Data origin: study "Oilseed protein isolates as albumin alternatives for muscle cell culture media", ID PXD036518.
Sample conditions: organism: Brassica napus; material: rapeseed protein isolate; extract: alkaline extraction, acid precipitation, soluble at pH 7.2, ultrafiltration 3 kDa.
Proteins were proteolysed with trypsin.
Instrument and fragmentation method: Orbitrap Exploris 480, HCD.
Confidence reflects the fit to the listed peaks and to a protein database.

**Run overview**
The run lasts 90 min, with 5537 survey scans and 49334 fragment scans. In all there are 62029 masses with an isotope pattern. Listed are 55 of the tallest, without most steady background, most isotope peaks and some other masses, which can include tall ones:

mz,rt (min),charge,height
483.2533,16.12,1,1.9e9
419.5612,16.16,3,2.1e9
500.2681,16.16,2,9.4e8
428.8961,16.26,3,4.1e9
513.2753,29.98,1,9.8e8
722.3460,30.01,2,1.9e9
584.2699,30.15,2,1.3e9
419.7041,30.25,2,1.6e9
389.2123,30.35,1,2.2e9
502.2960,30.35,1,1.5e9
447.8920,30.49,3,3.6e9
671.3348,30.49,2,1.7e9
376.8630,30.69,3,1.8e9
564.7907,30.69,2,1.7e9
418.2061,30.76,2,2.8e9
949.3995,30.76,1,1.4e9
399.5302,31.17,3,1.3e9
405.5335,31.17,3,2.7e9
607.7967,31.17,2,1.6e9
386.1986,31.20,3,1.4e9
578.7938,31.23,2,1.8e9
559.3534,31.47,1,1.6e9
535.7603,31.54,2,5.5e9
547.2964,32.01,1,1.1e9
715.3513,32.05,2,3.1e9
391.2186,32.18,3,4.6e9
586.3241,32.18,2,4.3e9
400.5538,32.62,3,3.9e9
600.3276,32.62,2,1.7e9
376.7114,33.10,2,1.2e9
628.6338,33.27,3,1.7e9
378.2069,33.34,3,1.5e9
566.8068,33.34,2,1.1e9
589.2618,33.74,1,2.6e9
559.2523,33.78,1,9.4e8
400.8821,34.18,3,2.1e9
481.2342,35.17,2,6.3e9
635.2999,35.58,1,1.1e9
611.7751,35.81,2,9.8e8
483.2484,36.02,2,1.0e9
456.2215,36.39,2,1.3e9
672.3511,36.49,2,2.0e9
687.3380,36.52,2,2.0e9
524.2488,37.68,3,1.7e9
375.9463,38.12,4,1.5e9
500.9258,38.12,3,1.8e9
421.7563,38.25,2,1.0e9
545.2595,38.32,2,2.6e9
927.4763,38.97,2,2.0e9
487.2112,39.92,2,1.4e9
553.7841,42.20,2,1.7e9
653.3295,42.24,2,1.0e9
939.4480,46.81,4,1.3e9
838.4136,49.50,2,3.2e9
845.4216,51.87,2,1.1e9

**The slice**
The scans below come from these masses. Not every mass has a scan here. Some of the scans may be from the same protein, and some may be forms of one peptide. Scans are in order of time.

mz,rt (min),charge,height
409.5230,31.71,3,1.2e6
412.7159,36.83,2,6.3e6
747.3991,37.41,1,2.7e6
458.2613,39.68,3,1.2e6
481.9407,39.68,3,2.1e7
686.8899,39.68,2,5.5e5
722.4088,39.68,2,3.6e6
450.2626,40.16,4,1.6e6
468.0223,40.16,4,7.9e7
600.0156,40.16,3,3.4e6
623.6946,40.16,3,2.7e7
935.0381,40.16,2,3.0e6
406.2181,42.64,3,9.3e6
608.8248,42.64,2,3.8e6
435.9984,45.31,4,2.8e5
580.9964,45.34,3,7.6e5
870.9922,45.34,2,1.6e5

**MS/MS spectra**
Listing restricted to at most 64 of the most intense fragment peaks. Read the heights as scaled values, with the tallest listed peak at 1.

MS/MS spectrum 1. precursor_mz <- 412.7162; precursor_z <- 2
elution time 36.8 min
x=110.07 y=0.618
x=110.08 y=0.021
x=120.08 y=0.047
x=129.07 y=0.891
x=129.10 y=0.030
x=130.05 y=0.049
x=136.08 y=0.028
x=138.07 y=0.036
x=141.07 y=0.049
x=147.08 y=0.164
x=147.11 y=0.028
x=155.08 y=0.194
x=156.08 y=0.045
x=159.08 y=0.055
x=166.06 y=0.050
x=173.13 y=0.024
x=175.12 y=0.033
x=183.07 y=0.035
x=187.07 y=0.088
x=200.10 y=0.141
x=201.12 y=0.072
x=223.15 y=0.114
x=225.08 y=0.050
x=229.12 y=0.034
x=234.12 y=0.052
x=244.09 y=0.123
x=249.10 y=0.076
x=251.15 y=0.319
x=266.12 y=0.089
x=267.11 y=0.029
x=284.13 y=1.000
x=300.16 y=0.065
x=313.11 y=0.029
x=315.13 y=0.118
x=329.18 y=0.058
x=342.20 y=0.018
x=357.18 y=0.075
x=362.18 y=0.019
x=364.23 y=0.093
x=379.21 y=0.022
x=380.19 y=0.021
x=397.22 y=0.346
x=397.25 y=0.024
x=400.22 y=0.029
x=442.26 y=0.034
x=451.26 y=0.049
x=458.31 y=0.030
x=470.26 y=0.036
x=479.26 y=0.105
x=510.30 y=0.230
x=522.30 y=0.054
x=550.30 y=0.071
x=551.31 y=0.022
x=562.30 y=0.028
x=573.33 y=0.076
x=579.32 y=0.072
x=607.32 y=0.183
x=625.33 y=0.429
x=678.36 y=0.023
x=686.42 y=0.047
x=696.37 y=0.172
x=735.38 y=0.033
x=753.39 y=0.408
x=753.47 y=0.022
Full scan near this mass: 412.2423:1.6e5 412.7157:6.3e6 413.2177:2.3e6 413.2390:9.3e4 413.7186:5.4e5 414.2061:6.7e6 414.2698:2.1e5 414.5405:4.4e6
Proposed peptide: AGADILHQ (prob. 0.99)
Protein: Jacalin-type lectin domain-containing protein (HID58_002894, A0ABQ8ENJ6)
Peak assignments:
147.08: y1
284.13: y2
397.22: y3
510.30: y4
625.33: y5
696.37: y6
753.39: y7
129.07: b2
200.10: b3
315.13: b4
678.36: b7
130.05: y1-NH3
266.12: y2-H2O
267.11: y2-NH3
379.21: y3-H2O
380.19: y3-NH3
607.32: y5-H2O
735.38: y7-H2O
159.08: int. AD-CO
187.07: int. AD
201.12: int. DI-CO
223.15: int. LH-CO
229.12: int. DI
244.09: int. GAD
251.15: int. LH
300.16: int. ADI
342.20: int. DIL
357.18: int. GADI
364.23: int. ILH
479.26: int. DILH
110.07: immonium H

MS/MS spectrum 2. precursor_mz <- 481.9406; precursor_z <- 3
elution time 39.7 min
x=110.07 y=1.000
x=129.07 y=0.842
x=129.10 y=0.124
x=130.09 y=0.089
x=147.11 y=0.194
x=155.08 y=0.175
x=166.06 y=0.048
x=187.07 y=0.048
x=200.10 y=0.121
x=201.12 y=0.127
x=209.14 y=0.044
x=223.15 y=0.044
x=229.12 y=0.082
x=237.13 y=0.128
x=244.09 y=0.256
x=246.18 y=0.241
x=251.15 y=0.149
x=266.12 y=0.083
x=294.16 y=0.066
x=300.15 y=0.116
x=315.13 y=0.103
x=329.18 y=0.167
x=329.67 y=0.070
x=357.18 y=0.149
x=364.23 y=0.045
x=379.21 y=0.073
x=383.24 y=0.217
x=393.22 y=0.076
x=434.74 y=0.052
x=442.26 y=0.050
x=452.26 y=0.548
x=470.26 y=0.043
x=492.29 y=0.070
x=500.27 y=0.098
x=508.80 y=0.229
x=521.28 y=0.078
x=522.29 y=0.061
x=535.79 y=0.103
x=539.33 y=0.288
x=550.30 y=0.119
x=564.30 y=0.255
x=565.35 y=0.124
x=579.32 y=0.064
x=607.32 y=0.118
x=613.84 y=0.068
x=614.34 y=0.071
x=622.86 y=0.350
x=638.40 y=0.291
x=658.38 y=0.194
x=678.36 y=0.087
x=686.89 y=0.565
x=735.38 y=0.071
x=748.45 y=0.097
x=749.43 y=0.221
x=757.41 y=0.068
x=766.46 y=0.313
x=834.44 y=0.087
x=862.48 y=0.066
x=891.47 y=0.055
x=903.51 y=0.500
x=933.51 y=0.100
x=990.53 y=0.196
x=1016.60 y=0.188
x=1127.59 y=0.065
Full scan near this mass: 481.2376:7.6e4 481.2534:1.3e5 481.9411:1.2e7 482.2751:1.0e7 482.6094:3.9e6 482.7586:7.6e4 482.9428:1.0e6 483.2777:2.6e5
Compared with scan 1, this peptide measures about 619.38 Da heavier. Shared peaks include scan 1's b2, b3 and b4. Moved by the same mass: scan 1's y1 to 766.46 (y7 here), y2 to 903.51 (y8 here), y3 to 1016.60 (y9 here).
Proposed peptide: AGADILHQVGVHVK (prob. 0.99)
Protein: Jacalin-type lectin domain-containing protein (HID58_002894, A0ABQ8ENJ6)
Peak assignments:
147.11: y1
246.18: y2
383.24: y3
539.33: y5
638.40: y6
766.46: y7
903.51: y8
452.26: y8++
1016.60: y9
508.80: y9++
565.35: y10++
622.86: y11++
686.89: y13++
129.07: b2
200.10: b3
315.13: b4
129.10: y1-H2O
130.09: y1-NH3
749.43: y7-NH3
614.34: y11-NH3++
187.07: int. AD
201.12: int. DI-CO
209.14: int. VH-CO
223.15: int. LH-CO
229.12: int. DI
237.13: int. VH
244.09: int. GAD
251.15: int. LH
266.12: int. HQ
294.16: int. GVH
300.15: int. ADI
357.18: int. GADI
364.23: int. ILH
379.21: int. LHQ
393.22: int. VGVH
492.29: int. ILHQ
110.07: immonium H

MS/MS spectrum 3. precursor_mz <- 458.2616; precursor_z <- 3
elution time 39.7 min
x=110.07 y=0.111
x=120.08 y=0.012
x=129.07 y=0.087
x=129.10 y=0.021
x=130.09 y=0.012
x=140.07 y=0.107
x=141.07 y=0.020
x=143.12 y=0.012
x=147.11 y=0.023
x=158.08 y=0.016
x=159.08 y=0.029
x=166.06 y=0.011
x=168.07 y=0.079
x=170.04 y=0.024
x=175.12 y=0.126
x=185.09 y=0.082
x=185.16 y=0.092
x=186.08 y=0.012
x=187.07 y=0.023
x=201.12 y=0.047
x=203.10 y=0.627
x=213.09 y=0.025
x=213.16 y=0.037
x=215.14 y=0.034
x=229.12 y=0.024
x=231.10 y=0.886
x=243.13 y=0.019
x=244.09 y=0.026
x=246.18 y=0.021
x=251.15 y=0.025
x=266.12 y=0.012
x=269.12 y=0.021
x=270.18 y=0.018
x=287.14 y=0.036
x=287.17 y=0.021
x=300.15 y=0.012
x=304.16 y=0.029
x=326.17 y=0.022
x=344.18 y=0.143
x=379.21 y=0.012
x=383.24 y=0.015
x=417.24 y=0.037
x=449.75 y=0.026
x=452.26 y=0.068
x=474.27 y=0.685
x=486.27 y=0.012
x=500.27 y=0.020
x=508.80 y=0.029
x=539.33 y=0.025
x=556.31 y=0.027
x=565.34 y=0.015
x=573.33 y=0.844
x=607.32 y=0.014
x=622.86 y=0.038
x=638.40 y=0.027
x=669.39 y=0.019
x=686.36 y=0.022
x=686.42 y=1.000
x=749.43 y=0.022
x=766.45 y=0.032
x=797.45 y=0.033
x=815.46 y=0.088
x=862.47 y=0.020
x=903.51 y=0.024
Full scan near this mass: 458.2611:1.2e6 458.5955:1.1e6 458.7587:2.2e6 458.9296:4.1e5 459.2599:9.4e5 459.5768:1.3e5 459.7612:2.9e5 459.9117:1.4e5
Relative to scan 2, this peptide measures about 71.04 Da lighter. The two peak together, so the shorter may have broken off the longer in the ion source. The peaks in common include scan 2's y5, y6, y7, y8, y8++, y9++, y10++ and y11++. Shifted by that mass: that scan's b3 to 129.07 (b2 here), b4 to 244.09 (b3 here).
Proposed peptide: GADILHQVGVHVK (prob. 0.90)
Protein: Jacalin-type lectin domain-containing protein (HID58_002894, A0ABQ8ENJ6)
Peak assignments:
147.11: y1
246.18: y2
383.24: y3
539.33: y5
638.40: y6
766.45: y7
903.51: y8
452.26: y8++
508.80: y9++
565.34: y10++
622.86: y11++
129.07: b2
244.09: b3
607.32: b6
304.16: b6++
129.10: y1-H2O
130.09: y1-NH3
749.43: y7-NH3
110.07: immonium H

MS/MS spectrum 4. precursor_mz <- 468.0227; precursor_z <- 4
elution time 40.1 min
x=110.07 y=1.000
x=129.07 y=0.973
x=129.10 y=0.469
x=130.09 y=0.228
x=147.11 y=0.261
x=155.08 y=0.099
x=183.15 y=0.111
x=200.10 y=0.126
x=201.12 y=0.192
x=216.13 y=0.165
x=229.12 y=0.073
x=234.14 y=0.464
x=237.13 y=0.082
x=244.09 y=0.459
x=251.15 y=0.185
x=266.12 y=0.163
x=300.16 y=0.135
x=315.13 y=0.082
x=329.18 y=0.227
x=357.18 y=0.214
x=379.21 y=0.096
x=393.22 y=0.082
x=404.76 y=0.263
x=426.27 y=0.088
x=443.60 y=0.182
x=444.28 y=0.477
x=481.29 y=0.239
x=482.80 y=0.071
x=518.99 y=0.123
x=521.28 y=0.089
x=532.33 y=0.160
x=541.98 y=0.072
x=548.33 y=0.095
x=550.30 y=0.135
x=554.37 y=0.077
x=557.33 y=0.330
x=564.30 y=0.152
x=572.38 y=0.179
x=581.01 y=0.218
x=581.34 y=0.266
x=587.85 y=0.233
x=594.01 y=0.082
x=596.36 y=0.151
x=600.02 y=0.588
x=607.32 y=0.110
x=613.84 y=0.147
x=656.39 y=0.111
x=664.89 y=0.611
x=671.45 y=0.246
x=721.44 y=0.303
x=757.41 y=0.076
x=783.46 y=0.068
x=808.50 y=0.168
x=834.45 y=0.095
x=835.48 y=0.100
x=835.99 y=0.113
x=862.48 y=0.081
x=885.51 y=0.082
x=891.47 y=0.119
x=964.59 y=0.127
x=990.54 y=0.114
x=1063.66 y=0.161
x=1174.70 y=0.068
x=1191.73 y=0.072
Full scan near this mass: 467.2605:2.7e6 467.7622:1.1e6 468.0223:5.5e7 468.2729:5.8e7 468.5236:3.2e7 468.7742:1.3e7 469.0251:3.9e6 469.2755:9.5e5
Against scan 2, the neutral mass is about 425.26 Da heavier. Shared peaks include scan 2's b2, b3, b4 and y1. Moved by the same mass: scan 2's y2 to 671.45 (y6 here), y3 to 808.50 (y7 here), y5 to 964.59 (y9 here), y6 to 1063.66 (y10 here), y7 to 1191.73 (y11 here).
Proposed peptide: AGADILHQVGVHVKPISK (prob. 0.99)
Protein: Jacalin-type lectin domain-containing protein (HID58_002894, A0ABQ8ENJ6)
Peak assignments:
147.11: y1
234.14: y2
444.28: y4
572.38: y5
671.45: y6
808.50: y7
404.76: y7++
964.59: y9
482.80: y9++
1063.66: y10
532.33: y10++
1191.73: y11
596.36: y11++
664.89: y12++
443.60: y12+++
721.44: y13++
481.29: y13+++
518.99: y14+++
835.48: y15++
557.33: y15+++
581.01: y16+++
600.02: y17+++
129.07: b2
200.10: b3
315.13: b4
129.10: y1-H2O
130.09: y1-NH3
216.13: y2-H2O
426.27: y4-H2O
554.37: y5-H2O
1174.70: y11-NH3
587.85: y11-NH3++
201.12: int. IS
229.12: int. DI
237.13: int. VH
244.09: int. GAD
251.15: int. LH
266.12: int. HQ
300.16: int. ADI
357.18: int. GADI
379.21: int. LHQ
393.22: int. VGVH
110.07: immonium H
581.34: y16+++ iso1
835.99: y15++ iso1

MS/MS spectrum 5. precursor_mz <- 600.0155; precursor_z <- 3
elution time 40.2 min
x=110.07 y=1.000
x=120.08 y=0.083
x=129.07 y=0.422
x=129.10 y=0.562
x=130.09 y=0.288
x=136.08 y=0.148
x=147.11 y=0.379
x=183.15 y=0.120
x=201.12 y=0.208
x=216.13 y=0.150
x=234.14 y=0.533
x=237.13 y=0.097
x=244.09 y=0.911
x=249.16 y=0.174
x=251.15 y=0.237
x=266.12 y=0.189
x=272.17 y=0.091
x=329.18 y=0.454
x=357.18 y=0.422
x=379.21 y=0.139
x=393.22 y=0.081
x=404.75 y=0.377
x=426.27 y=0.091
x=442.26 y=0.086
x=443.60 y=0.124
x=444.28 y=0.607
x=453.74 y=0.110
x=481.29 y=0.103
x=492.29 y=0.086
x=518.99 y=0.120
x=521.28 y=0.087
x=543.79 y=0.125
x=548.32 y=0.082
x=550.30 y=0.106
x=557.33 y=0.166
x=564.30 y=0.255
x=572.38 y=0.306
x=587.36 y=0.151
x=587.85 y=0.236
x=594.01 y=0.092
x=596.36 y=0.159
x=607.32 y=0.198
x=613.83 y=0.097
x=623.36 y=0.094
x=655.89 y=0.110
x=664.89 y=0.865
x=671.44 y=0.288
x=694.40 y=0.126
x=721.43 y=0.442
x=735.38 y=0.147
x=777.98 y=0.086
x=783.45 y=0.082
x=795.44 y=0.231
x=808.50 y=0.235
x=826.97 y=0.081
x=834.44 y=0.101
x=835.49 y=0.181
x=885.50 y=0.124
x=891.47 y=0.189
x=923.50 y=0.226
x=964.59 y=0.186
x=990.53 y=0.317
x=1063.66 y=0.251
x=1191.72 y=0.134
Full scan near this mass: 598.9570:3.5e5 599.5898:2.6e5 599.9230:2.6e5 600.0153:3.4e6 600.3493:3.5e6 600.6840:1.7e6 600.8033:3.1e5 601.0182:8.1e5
Against scan 4, this peptide measures about 71.04 Da lighter. The two peak together, so the shorter may have broken off the longer in the ion source. Recurring here: scan 4's y10, y11, y11++, y12++, y13++, y14+++, y15++ and y15+++. Shifted by that mass: scan 4's b3 to 129.07 (b2 here), b4 to 244.09 (b3 here).
Proposed peptide: GADILHQVGVHVKPISK (prob. 0.99)
Protein: Jacalin-type lectin domain-containing protein (HID58_002894, A0ABQ8ENJ6)
Peak assignments:
147.11: y1
234.14: y2
444.28: y4
572.38: y5
671.44: y6
808.50: y7
404.75: y7++
964.59: y9
1063.66: y10
1191.72: y11
596.36: y11++
664.89: y12++
721.43: y13++
777.98: y14++
518.99: y14+++
835.49: y15++
557.33: y15+++
129.07: b2
244.09: b3
357.18: b4
607.32: b6
735.38: b7
834.44: b8
891.47: b9
990.53: b10
564.30: b11++
613.83: b12++
129.10: y1-H2O
130.09: y1-NH3
216.13: y2-H2O
426.27: y4-H2O
587.36: y11-H2O++
587.85: y11-NH3++
655.89: y12-H2O++
826.97: y15-NH3++
329.18: a4
594.01: prec-H2O+++
201.12: int. IS
237.13: int. VH
251.15: int. LH
266.12: int. HQ
379.21: int. LHQ
393.22: int. VGVH
492.29: int. ILHQ
110.07: immonium H

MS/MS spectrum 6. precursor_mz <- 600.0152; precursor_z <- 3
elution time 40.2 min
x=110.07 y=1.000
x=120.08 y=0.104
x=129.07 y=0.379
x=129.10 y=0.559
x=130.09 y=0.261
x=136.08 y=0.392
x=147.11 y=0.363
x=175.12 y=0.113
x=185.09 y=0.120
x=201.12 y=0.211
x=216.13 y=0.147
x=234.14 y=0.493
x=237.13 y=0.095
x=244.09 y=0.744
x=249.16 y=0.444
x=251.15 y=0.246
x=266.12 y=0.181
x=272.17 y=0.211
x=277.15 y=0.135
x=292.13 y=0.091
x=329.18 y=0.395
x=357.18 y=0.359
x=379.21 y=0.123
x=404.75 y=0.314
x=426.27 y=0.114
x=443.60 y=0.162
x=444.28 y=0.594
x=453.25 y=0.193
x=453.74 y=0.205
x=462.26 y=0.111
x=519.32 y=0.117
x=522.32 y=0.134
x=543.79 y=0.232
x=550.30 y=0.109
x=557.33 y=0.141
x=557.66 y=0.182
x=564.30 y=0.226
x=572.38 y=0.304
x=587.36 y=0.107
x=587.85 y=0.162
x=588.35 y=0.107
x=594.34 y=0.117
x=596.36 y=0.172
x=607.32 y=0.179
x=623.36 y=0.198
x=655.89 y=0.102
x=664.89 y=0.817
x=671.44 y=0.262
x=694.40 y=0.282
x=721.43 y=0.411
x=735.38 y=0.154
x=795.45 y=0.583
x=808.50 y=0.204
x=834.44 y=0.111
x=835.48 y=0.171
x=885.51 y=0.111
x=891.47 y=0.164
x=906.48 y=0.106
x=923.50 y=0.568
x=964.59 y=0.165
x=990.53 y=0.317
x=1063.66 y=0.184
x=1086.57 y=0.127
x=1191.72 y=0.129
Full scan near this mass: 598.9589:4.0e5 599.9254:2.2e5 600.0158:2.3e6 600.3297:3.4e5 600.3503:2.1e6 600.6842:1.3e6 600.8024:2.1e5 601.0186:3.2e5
Same precursor as scan 5 and at about the same time. Shared peaks include that scan's y9, y10, y11, y11++, y12++, y13++, y15++ and y15+++.
Proposed peptide: GADILHQVGVHVKPISK (prob. 0.99)
Protein: Jacalin-type lectin domain-containing protein (HID58_002894, A0ABQ8ENJ6)
Peak assignments:
147.11: y1
234.14: y2
444.28: y4
572.38: y5
671.44: y6
808.50: y7
404.75: y7++
964.59: y9
1063.66: y10
1191.72: y11
596.36: y11++
664.89: y12++
721.43: y13++
835.48: y15++
557.33: y15+++
129.07: b2
244.09: b3
357.18: b4
607.32: b6
735.38: b7
834.44: b8
891.47: b9
990.53: b10
564.30: b11++
129.10: y1-H2O
130.09: y1-NH3
216.13: y2-H2O
426.27: y4-H2O
587.36: y11-H2O++
587.85: y11-NH3++
655.89: y12-H2O++
329.18: a4
594.34: prec-NH3+++
201.12: int. IS
237.13: int. VH
251.15: int. LH
266.12: int. HQ
379.21: int. LHQ
110.07: immonium H
557.66: y15+++ iso1

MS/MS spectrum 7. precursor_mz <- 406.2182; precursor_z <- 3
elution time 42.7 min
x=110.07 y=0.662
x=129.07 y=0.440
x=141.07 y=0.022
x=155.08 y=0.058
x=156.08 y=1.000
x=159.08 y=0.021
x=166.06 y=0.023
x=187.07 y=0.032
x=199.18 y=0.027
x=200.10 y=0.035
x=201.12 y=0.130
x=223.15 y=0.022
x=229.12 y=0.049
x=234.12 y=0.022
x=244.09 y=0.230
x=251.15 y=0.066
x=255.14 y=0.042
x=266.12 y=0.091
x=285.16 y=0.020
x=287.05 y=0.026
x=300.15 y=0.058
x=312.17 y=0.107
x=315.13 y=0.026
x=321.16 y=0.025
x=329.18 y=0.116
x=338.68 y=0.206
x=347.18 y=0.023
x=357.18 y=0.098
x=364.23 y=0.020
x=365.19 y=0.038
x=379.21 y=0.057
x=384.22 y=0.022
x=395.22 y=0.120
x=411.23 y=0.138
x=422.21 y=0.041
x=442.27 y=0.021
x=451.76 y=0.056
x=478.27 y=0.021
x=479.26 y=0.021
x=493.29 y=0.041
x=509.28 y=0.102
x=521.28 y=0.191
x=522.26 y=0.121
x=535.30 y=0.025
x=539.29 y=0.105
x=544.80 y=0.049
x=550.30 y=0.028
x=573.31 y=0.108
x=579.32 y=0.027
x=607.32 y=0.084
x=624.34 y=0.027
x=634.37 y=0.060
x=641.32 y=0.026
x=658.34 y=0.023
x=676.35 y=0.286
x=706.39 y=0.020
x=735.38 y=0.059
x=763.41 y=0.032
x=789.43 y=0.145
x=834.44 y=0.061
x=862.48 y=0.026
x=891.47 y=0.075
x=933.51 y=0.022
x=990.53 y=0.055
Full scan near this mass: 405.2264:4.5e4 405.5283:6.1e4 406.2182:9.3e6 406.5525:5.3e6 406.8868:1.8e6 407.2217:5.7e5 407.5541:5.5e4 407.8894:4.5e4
Relative to scan 2, the neutral mass is about 227.17 Da lighter. Recurring here: scan 2's b2, b3 and b4. Moved by the same mass: scan 2's y3 to 156.08 (y1 here), y5 to 312.17 (y3 here), y6 to 411.23 (y4 here), y7 to 539.29 (y5 here), y8 to 676.35 (y6 here).
Proposed peptide: AGADILHQVGVH (prob. 0.99)
Protein: Jacalin-type lectin domain-containing protein (HID58_002894, A0ABQ8ENJ6)
Peak assignments:
156.08: y1
255.14: y2
312.17: y3
411.23: y4
539.29: y5
676.35: y6
338.68: y6++
789.43: y7
395.22: y7++
451.76: y8++
509.28: y9++
544.80: y10++
573.31: y11++
129.07: b2
200.10: b3
315.13: b4
522.26: y5-NH3
159.08: int. AD-CO
187.07: int. AD
201.12: int. DI-CO
223.15: int. LH-CO
229.12: int. DI
244.09: int. GAD
251.15: int. LH
266.12: int. HQ
285.16: int. QVG
300.15: int. ADI
357.18: int. GADI
364.23: int. ILH
365.19: int. HQV
379.21: int. LHQ
384.22: int. QVGV
422.21: int. HQVG
478.27: int. LHQV
479.26: int. DILH
110.07: immonium H

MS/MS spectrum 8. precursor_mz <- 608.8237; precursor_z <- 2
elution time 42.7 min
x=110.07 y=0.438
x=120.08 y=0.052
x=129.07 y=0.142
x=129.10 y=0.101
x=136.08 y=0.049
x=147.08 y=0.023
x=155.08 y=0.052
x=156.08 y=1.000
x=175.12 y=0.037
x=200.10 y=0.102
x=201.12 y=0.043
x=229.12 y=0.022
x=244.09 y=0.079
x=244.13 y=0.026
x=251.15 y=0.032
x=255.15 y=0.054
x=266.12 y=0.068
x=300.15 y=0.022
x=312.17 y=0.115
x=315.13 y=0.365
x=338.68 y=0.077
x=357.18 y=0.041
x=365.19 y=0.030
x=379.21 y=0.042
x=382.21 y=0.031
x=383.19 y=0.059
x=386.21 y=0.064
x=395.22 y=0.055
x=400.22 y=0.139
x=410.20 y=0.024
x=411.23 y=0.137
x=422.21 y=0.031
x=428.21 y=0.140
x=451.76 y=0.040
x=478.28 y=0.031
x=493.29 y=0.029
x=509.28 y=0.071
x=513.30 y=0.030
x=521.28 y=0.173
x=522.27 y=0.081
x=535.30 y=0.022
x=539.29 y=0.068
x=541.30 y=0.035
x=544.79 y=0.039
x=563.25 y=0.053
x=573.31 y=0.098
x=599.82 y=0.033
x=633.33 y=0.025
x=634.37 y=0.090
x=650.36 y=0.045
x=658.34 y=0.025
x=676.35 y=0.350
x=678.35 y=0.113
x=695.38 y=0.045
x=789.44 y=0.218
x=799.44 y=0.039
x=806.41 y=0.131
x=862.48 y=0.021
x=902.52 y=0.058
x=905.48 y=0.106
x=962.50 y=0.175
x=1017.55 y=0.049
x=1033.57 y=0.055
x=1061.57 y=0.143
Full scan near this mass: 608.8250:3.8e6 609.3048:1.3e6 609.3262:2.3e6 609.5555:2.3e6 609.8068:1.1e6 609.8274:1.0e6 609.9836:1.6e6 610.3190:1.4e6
The same neutral mass as scan 7, in a different charge state and at about the same time. The peaks in common include that scan's y6, y6++, y7, y7++, y8++, y9++, y10++ and y11++.
Proposed peptide: AGADILHQVGVH (prob. 0.99)
Protein: Jacalin-type lectin domain-containing protein (HID58_002894, A0ABQ8ENJ6)
Peak assignments:
156.08: y1
255.15: y2
312.17: y3
411.23: y4
539.29: y5
676.35: y6
338.68: y6++
789.44: y7
395.22: y7++
902.52: y8
451.76: y8++
1017.55: y9
509.28: y9++
544.79: y10++
573.31: y11++
129.07: b2
200.10: b3
315.13: b4
428.21: b5
541.30: b6
678.35: b7
806.41: b8
905.48: b9
962.50: b10
1061.57: b11
522.27: y5-NH3
410.20: b5-H2O
400.22: a5
513.30: a6
650.36: a7
1033.57: a11
599.82: prec-H2O++
201.12: int. DI-CO
229.12: int. DI
244.09: int. GAD
251.15: int. LH
266.12: int. HQ
300.15: int. ADI
357.18: int. GADI
365.19: int. HQV
379.21: int. LHQ
422.21: int. HQVG
478.28: int. LHQV
110.07: immonium H

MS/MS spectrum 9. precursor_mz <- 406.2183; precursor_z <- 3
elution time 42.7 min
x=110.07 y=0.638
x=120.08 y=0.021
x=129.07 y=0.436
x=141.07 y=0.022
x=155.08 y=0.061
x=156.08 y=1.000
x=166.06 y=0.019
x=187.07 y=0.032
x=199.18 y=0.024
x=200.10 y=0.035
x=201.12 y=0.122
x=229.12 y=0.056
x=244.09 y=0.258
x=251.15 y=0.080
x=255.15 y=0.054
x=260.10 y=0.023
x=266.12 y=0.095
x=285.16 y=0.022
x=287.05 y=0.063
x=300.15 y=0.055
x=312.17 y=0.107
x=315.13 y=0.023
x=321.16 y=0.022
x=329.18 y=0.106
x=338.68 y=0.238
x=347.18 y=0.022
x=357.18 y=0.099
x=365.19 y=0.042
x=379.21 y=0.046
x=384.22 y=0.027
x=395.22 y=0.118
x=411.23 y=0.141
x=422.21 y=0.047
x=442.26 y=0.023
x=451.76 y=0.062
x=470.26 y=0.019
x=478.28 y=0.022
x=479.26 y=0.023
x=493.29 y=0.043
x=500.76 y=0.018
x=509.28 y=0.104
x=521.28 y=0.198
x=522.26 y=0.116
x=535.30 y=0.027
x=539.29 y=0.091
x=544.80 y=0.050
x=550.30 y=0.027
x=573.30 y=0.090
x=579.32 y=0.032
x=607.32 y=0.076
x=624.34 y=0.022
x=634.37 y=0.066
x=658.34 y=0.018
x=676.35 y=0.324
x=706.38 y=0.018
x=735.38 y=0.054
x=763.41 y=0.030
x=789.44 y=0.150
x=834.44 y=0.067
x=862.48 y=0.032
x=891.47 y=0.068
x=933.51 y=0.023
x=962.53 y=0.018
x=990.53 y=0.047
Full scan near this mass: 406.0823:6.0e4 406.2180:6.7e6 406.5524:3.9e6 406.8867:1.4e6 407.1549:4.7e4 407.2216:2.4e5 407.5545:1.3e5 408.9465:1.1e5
Same neutral mass as scan 8, at another charge and at about the same time. Recurring here: that scan's y6, y6++, y7, y7++, y8++, y9++, y10++ and y11++.
Proposed peptide: AGADILHQVGVH (prob. 0.99)
Protein: Jacalin-type lectin domain-containing protein (HID58_002894, A0ABQ8ENJ6)
Peak assignments:
156.08: y1
255.15: y2
312.17: y3
411.23: y4
539.29: y5
676.35: y6
338.68: y6++
789.44: y7
395.22: y7++
451.76: y8++
509.28: y9++
544.80: y10++
573.30: y11++
129.07: b2
200.10: b3
315.13: b4
522.26: y5-NH3
500.76: y9-NH3++
187.07: int. AD
201.12: int. DI-CO
229.12: int. DI
244.09: int. GAD
251.15: int. LH
266.12: int. HQ
285.16: int. QVG
300.15: int. ADI
357.18: int. GADI
365.19: int. HQV
379.21: int. LHQ
384.22: int. QVGV
422.21: int. HQVG
478.28: int. LHQV
479.26: int. DILH
110.07: immonium H

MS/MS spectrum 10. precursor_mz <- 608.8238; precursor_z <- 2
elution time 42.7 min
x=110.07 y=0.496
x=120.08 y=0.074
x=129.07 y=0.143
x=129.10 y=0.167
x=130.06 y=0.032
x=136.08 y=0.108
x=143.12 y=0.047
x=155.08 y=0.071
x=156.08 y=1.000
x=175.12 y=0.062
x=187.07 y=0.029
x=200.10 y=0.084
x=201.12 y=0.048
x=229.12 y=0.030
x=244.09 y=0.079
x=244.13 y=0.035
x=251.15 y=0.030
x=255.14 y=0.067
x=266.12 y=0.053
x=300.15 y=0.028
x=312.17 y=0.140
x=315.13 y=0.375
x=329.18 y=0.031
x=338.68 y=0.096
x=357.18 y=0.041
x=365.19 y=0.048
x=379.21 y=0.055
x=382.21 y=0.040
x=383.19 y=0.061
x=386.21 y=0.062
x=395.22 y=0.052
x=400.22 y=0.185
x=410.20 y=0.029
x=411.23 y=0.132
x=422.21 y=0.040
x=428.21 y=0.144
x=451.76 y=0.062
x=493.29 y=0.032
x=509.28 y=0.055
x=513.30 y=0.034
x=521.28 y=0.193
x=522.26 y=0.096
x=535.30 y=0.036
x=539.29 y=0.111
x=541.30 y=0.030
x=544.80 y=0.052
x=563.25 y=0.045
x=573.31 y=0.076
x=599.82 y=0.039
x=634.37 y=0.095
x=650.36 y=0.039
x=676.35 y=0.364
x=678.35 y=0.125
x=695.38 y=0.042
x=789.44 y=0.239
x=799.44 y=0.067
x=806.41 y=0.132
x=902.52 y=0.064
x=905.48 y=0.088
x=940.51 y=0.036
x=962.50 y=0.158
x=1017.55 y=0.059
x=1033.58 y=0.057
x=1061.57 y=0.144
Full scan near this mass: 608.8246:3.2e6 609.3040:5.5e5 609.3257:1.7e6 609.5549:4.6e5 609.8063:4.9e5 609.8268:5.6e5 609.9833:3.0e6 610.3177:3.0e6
Same neutral mass as scan 9, in a different charge state and at about the same time. The peaks in common include scan 9's y6, y6++, y7, y7++, y8++, y9++, y10++ and y11++.
Proposed peptide: AGADILHQVGVH (prob. 0.99)
Protein: Jacalin-type lectin domain-containing protein (HID58_002894, A0ABQ8ENJ6)
Peak assignments:
156.08: y1
255.14: y2
312.17: y3
411.23: y4
539.29: y5
676.35: y6
338.68: y6++
789.44: y7
395.22: y7++
902.52: y8
451.76: y8++
1017.55: y9
509.28: y9++
544.80: y10++
573.31: y11++
129.07: b2
200.10: b3
315.13: b4
428.21: b5
541.30: b6
678.35: b7
806.41: b8
905.48: b9
962.50: b10
1061.57: b11
522.26: y5-NH3
410.20: b5-H2O
400.22: a5
513.30: a6
650.36: a7
1033.58: a11
599.82: prec-H2O++
187.07: int. AD
201.12: int. DI-CO
229.12: int. DI
244.09: int. GAD
251.15: int. LH
266.12: int. HQ
300.15: int. ADI
357.18: int. GADI
365.19: int. HQV
379.21: int. LHQ
422.21: int. HQVG
110.07: immonium H

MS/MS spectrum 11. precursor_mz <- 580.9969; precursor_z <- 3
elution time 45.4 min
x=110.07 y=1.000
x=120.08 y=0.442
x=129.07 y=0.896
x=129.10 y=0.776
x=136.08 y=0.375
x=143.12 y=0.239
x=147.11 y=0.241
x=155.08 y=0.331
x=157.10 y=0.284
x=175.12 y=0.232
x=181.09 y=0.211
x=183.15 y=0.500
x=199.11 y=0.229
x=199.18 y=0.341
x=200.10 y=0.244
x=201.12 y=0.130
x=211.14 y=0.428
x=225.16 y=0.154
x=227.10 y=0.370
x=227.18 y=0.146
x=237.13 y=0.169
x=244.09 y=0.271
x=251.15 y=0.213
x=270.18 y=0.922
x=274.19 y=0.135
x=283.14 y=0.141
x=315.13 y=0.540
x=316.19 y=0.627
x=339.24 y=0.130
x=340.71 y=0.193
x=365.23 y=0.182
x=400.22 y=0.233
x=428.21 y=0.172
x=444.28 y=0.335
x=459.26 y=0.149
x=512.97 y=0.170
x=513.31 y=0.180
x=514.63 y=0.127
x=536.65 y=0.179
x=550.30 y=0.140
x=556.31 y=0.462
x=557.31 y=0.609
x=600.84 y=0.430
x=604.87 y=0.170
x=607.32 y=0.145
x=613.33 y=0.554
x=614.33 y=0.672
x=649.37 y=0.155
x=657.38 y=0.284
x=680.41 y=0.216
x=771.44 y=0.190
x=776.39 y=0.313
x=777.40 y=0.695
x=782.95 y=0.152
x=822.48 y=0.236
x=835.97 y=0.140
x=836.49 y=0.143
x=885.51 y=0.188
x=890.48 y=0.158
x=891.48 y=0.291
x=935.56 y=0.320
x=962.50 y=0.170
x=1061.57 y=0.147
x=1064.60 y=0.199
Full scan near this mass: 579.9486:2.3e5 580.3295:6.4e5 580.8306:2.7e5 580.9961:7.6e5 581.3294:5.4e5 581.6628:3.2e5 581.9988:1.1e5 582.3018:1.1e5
Relative to scan 4, this peptide measures about 128.09 Da lighter. Recurring here: that scan's b2, b3 and b4. Moved by the same mass, divided by the ion's charge: scan 4's y4 to 316.19 (y3 here), y5 to 444.28 (y4 here), y7 to 680.41 (y6 here), y7++ to 340.71 (y6++ here), y9 to 836.49 (y8 here).
Proposed peptide: AGADILHQVGVHVKPIS (prob. 0.99)
Protein: Jacalin-type lectin domain-containing protein (HID58_002894, A0ABQ8ENJ6)
Peak assignments:
316.19: y3
444.28: y4
680.41: y6
340.71: y6++
836.49: y8
935.56: y9
600.84: y11++
657.38: y12++
771.44: y14++
514.63: y14+++
557.31: y16+++
129.07: b2
200.10: b3
315.13: b4
428.21: b5
962.50: b10
1061.57: b11
201.12: y2-H2O
400.22: a5
244.09: int. GAD
339.24: int. KPI
365.23: int. HVK
110.07: immonium H

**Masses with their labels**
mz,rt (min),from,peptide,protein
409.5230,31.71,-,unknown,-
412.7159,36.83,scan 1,AGADILHQ,Jacalin-type lectin domain-containing protein (A0ABQ8ENJ6)
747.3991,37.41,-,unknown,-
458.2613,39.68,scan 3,GADILHQVGVHVK,Jacalin-type lectin domain-containing protein (A0ABQ8ENJ6)
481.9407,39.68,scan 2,AGADILHQVGVHVK,Jacalin-type lectin domain-containing protein (A0ABQ8ENJ6)
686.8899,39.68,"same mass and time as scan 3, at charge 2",GADILHQVGVHVK,Jacalin-type lectin domain-containing protein (A0ABQ8ENJ6)
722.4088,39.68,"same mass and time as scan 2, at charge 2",AGADILHQVGVHVK,Jacalin-type lectin domain-containing protein (A0ABQ8ENJ6)
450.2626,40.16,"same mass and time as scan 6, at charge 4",GADILHQVGVHVKPISK,Jacalin-type lectin domain-containing protein (A0ABQ8ENJ6)
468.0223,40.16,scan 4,AGADILHQVGVHVKPISK,Jacalin-type lectin domain-containing protein (A0ABQ8ENJ6)
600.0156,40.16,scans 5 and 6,GADILHQVGVHVKPISK,Jacalin-type lectin domain-containing protein (A0ABQ8ENJ6)
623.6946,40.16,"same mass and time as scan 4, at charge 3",AGADILHQVGVHVKPISK,Jacalin-type lectin domain-containing protein (A0ABQ8ENJ6)
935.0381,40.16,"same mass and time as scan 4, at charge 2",AGADILHQVGVHVKPISK,Jacalin-type lectin domain-containing protein (A0ABQ8ENJ6)
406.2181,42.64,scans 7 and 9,AGADILHQVGVH,Jacalin-type lectin domain-containing protein (A0ABQ8ENJ6)
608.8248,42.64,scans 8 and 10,AGADILHQVGVH,Jacalin-type lectin domain-containing protein (A0ABQ8ENJ6)
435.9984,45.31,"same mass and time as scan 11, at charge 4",AGADILHQVGVHVKPIS,Jacalin-type lectin domain-containing protein (A0ABQ8ENJ6)
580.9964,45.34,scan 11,AGADILHQVGVHVKPIS,Jacalin-type lectin domain-containing protein (A0ABQ8ENJ6)
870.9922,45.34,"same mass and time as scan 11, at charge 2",AGADILHQVGVHVKPIS,Jacalin-type lectin domain-containing protein (A0ABQ8ENJ6)

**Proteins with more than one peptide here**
- Scans 1, 2, 3, 4, 5, 6, 7, 8, 9, 10 and 11: 7 peptides of Jacalin-type lectin domain-containing protein (HID58_002894, A0ABQ8ENJ6). These scans cover residues 443-460 of its 460 residues.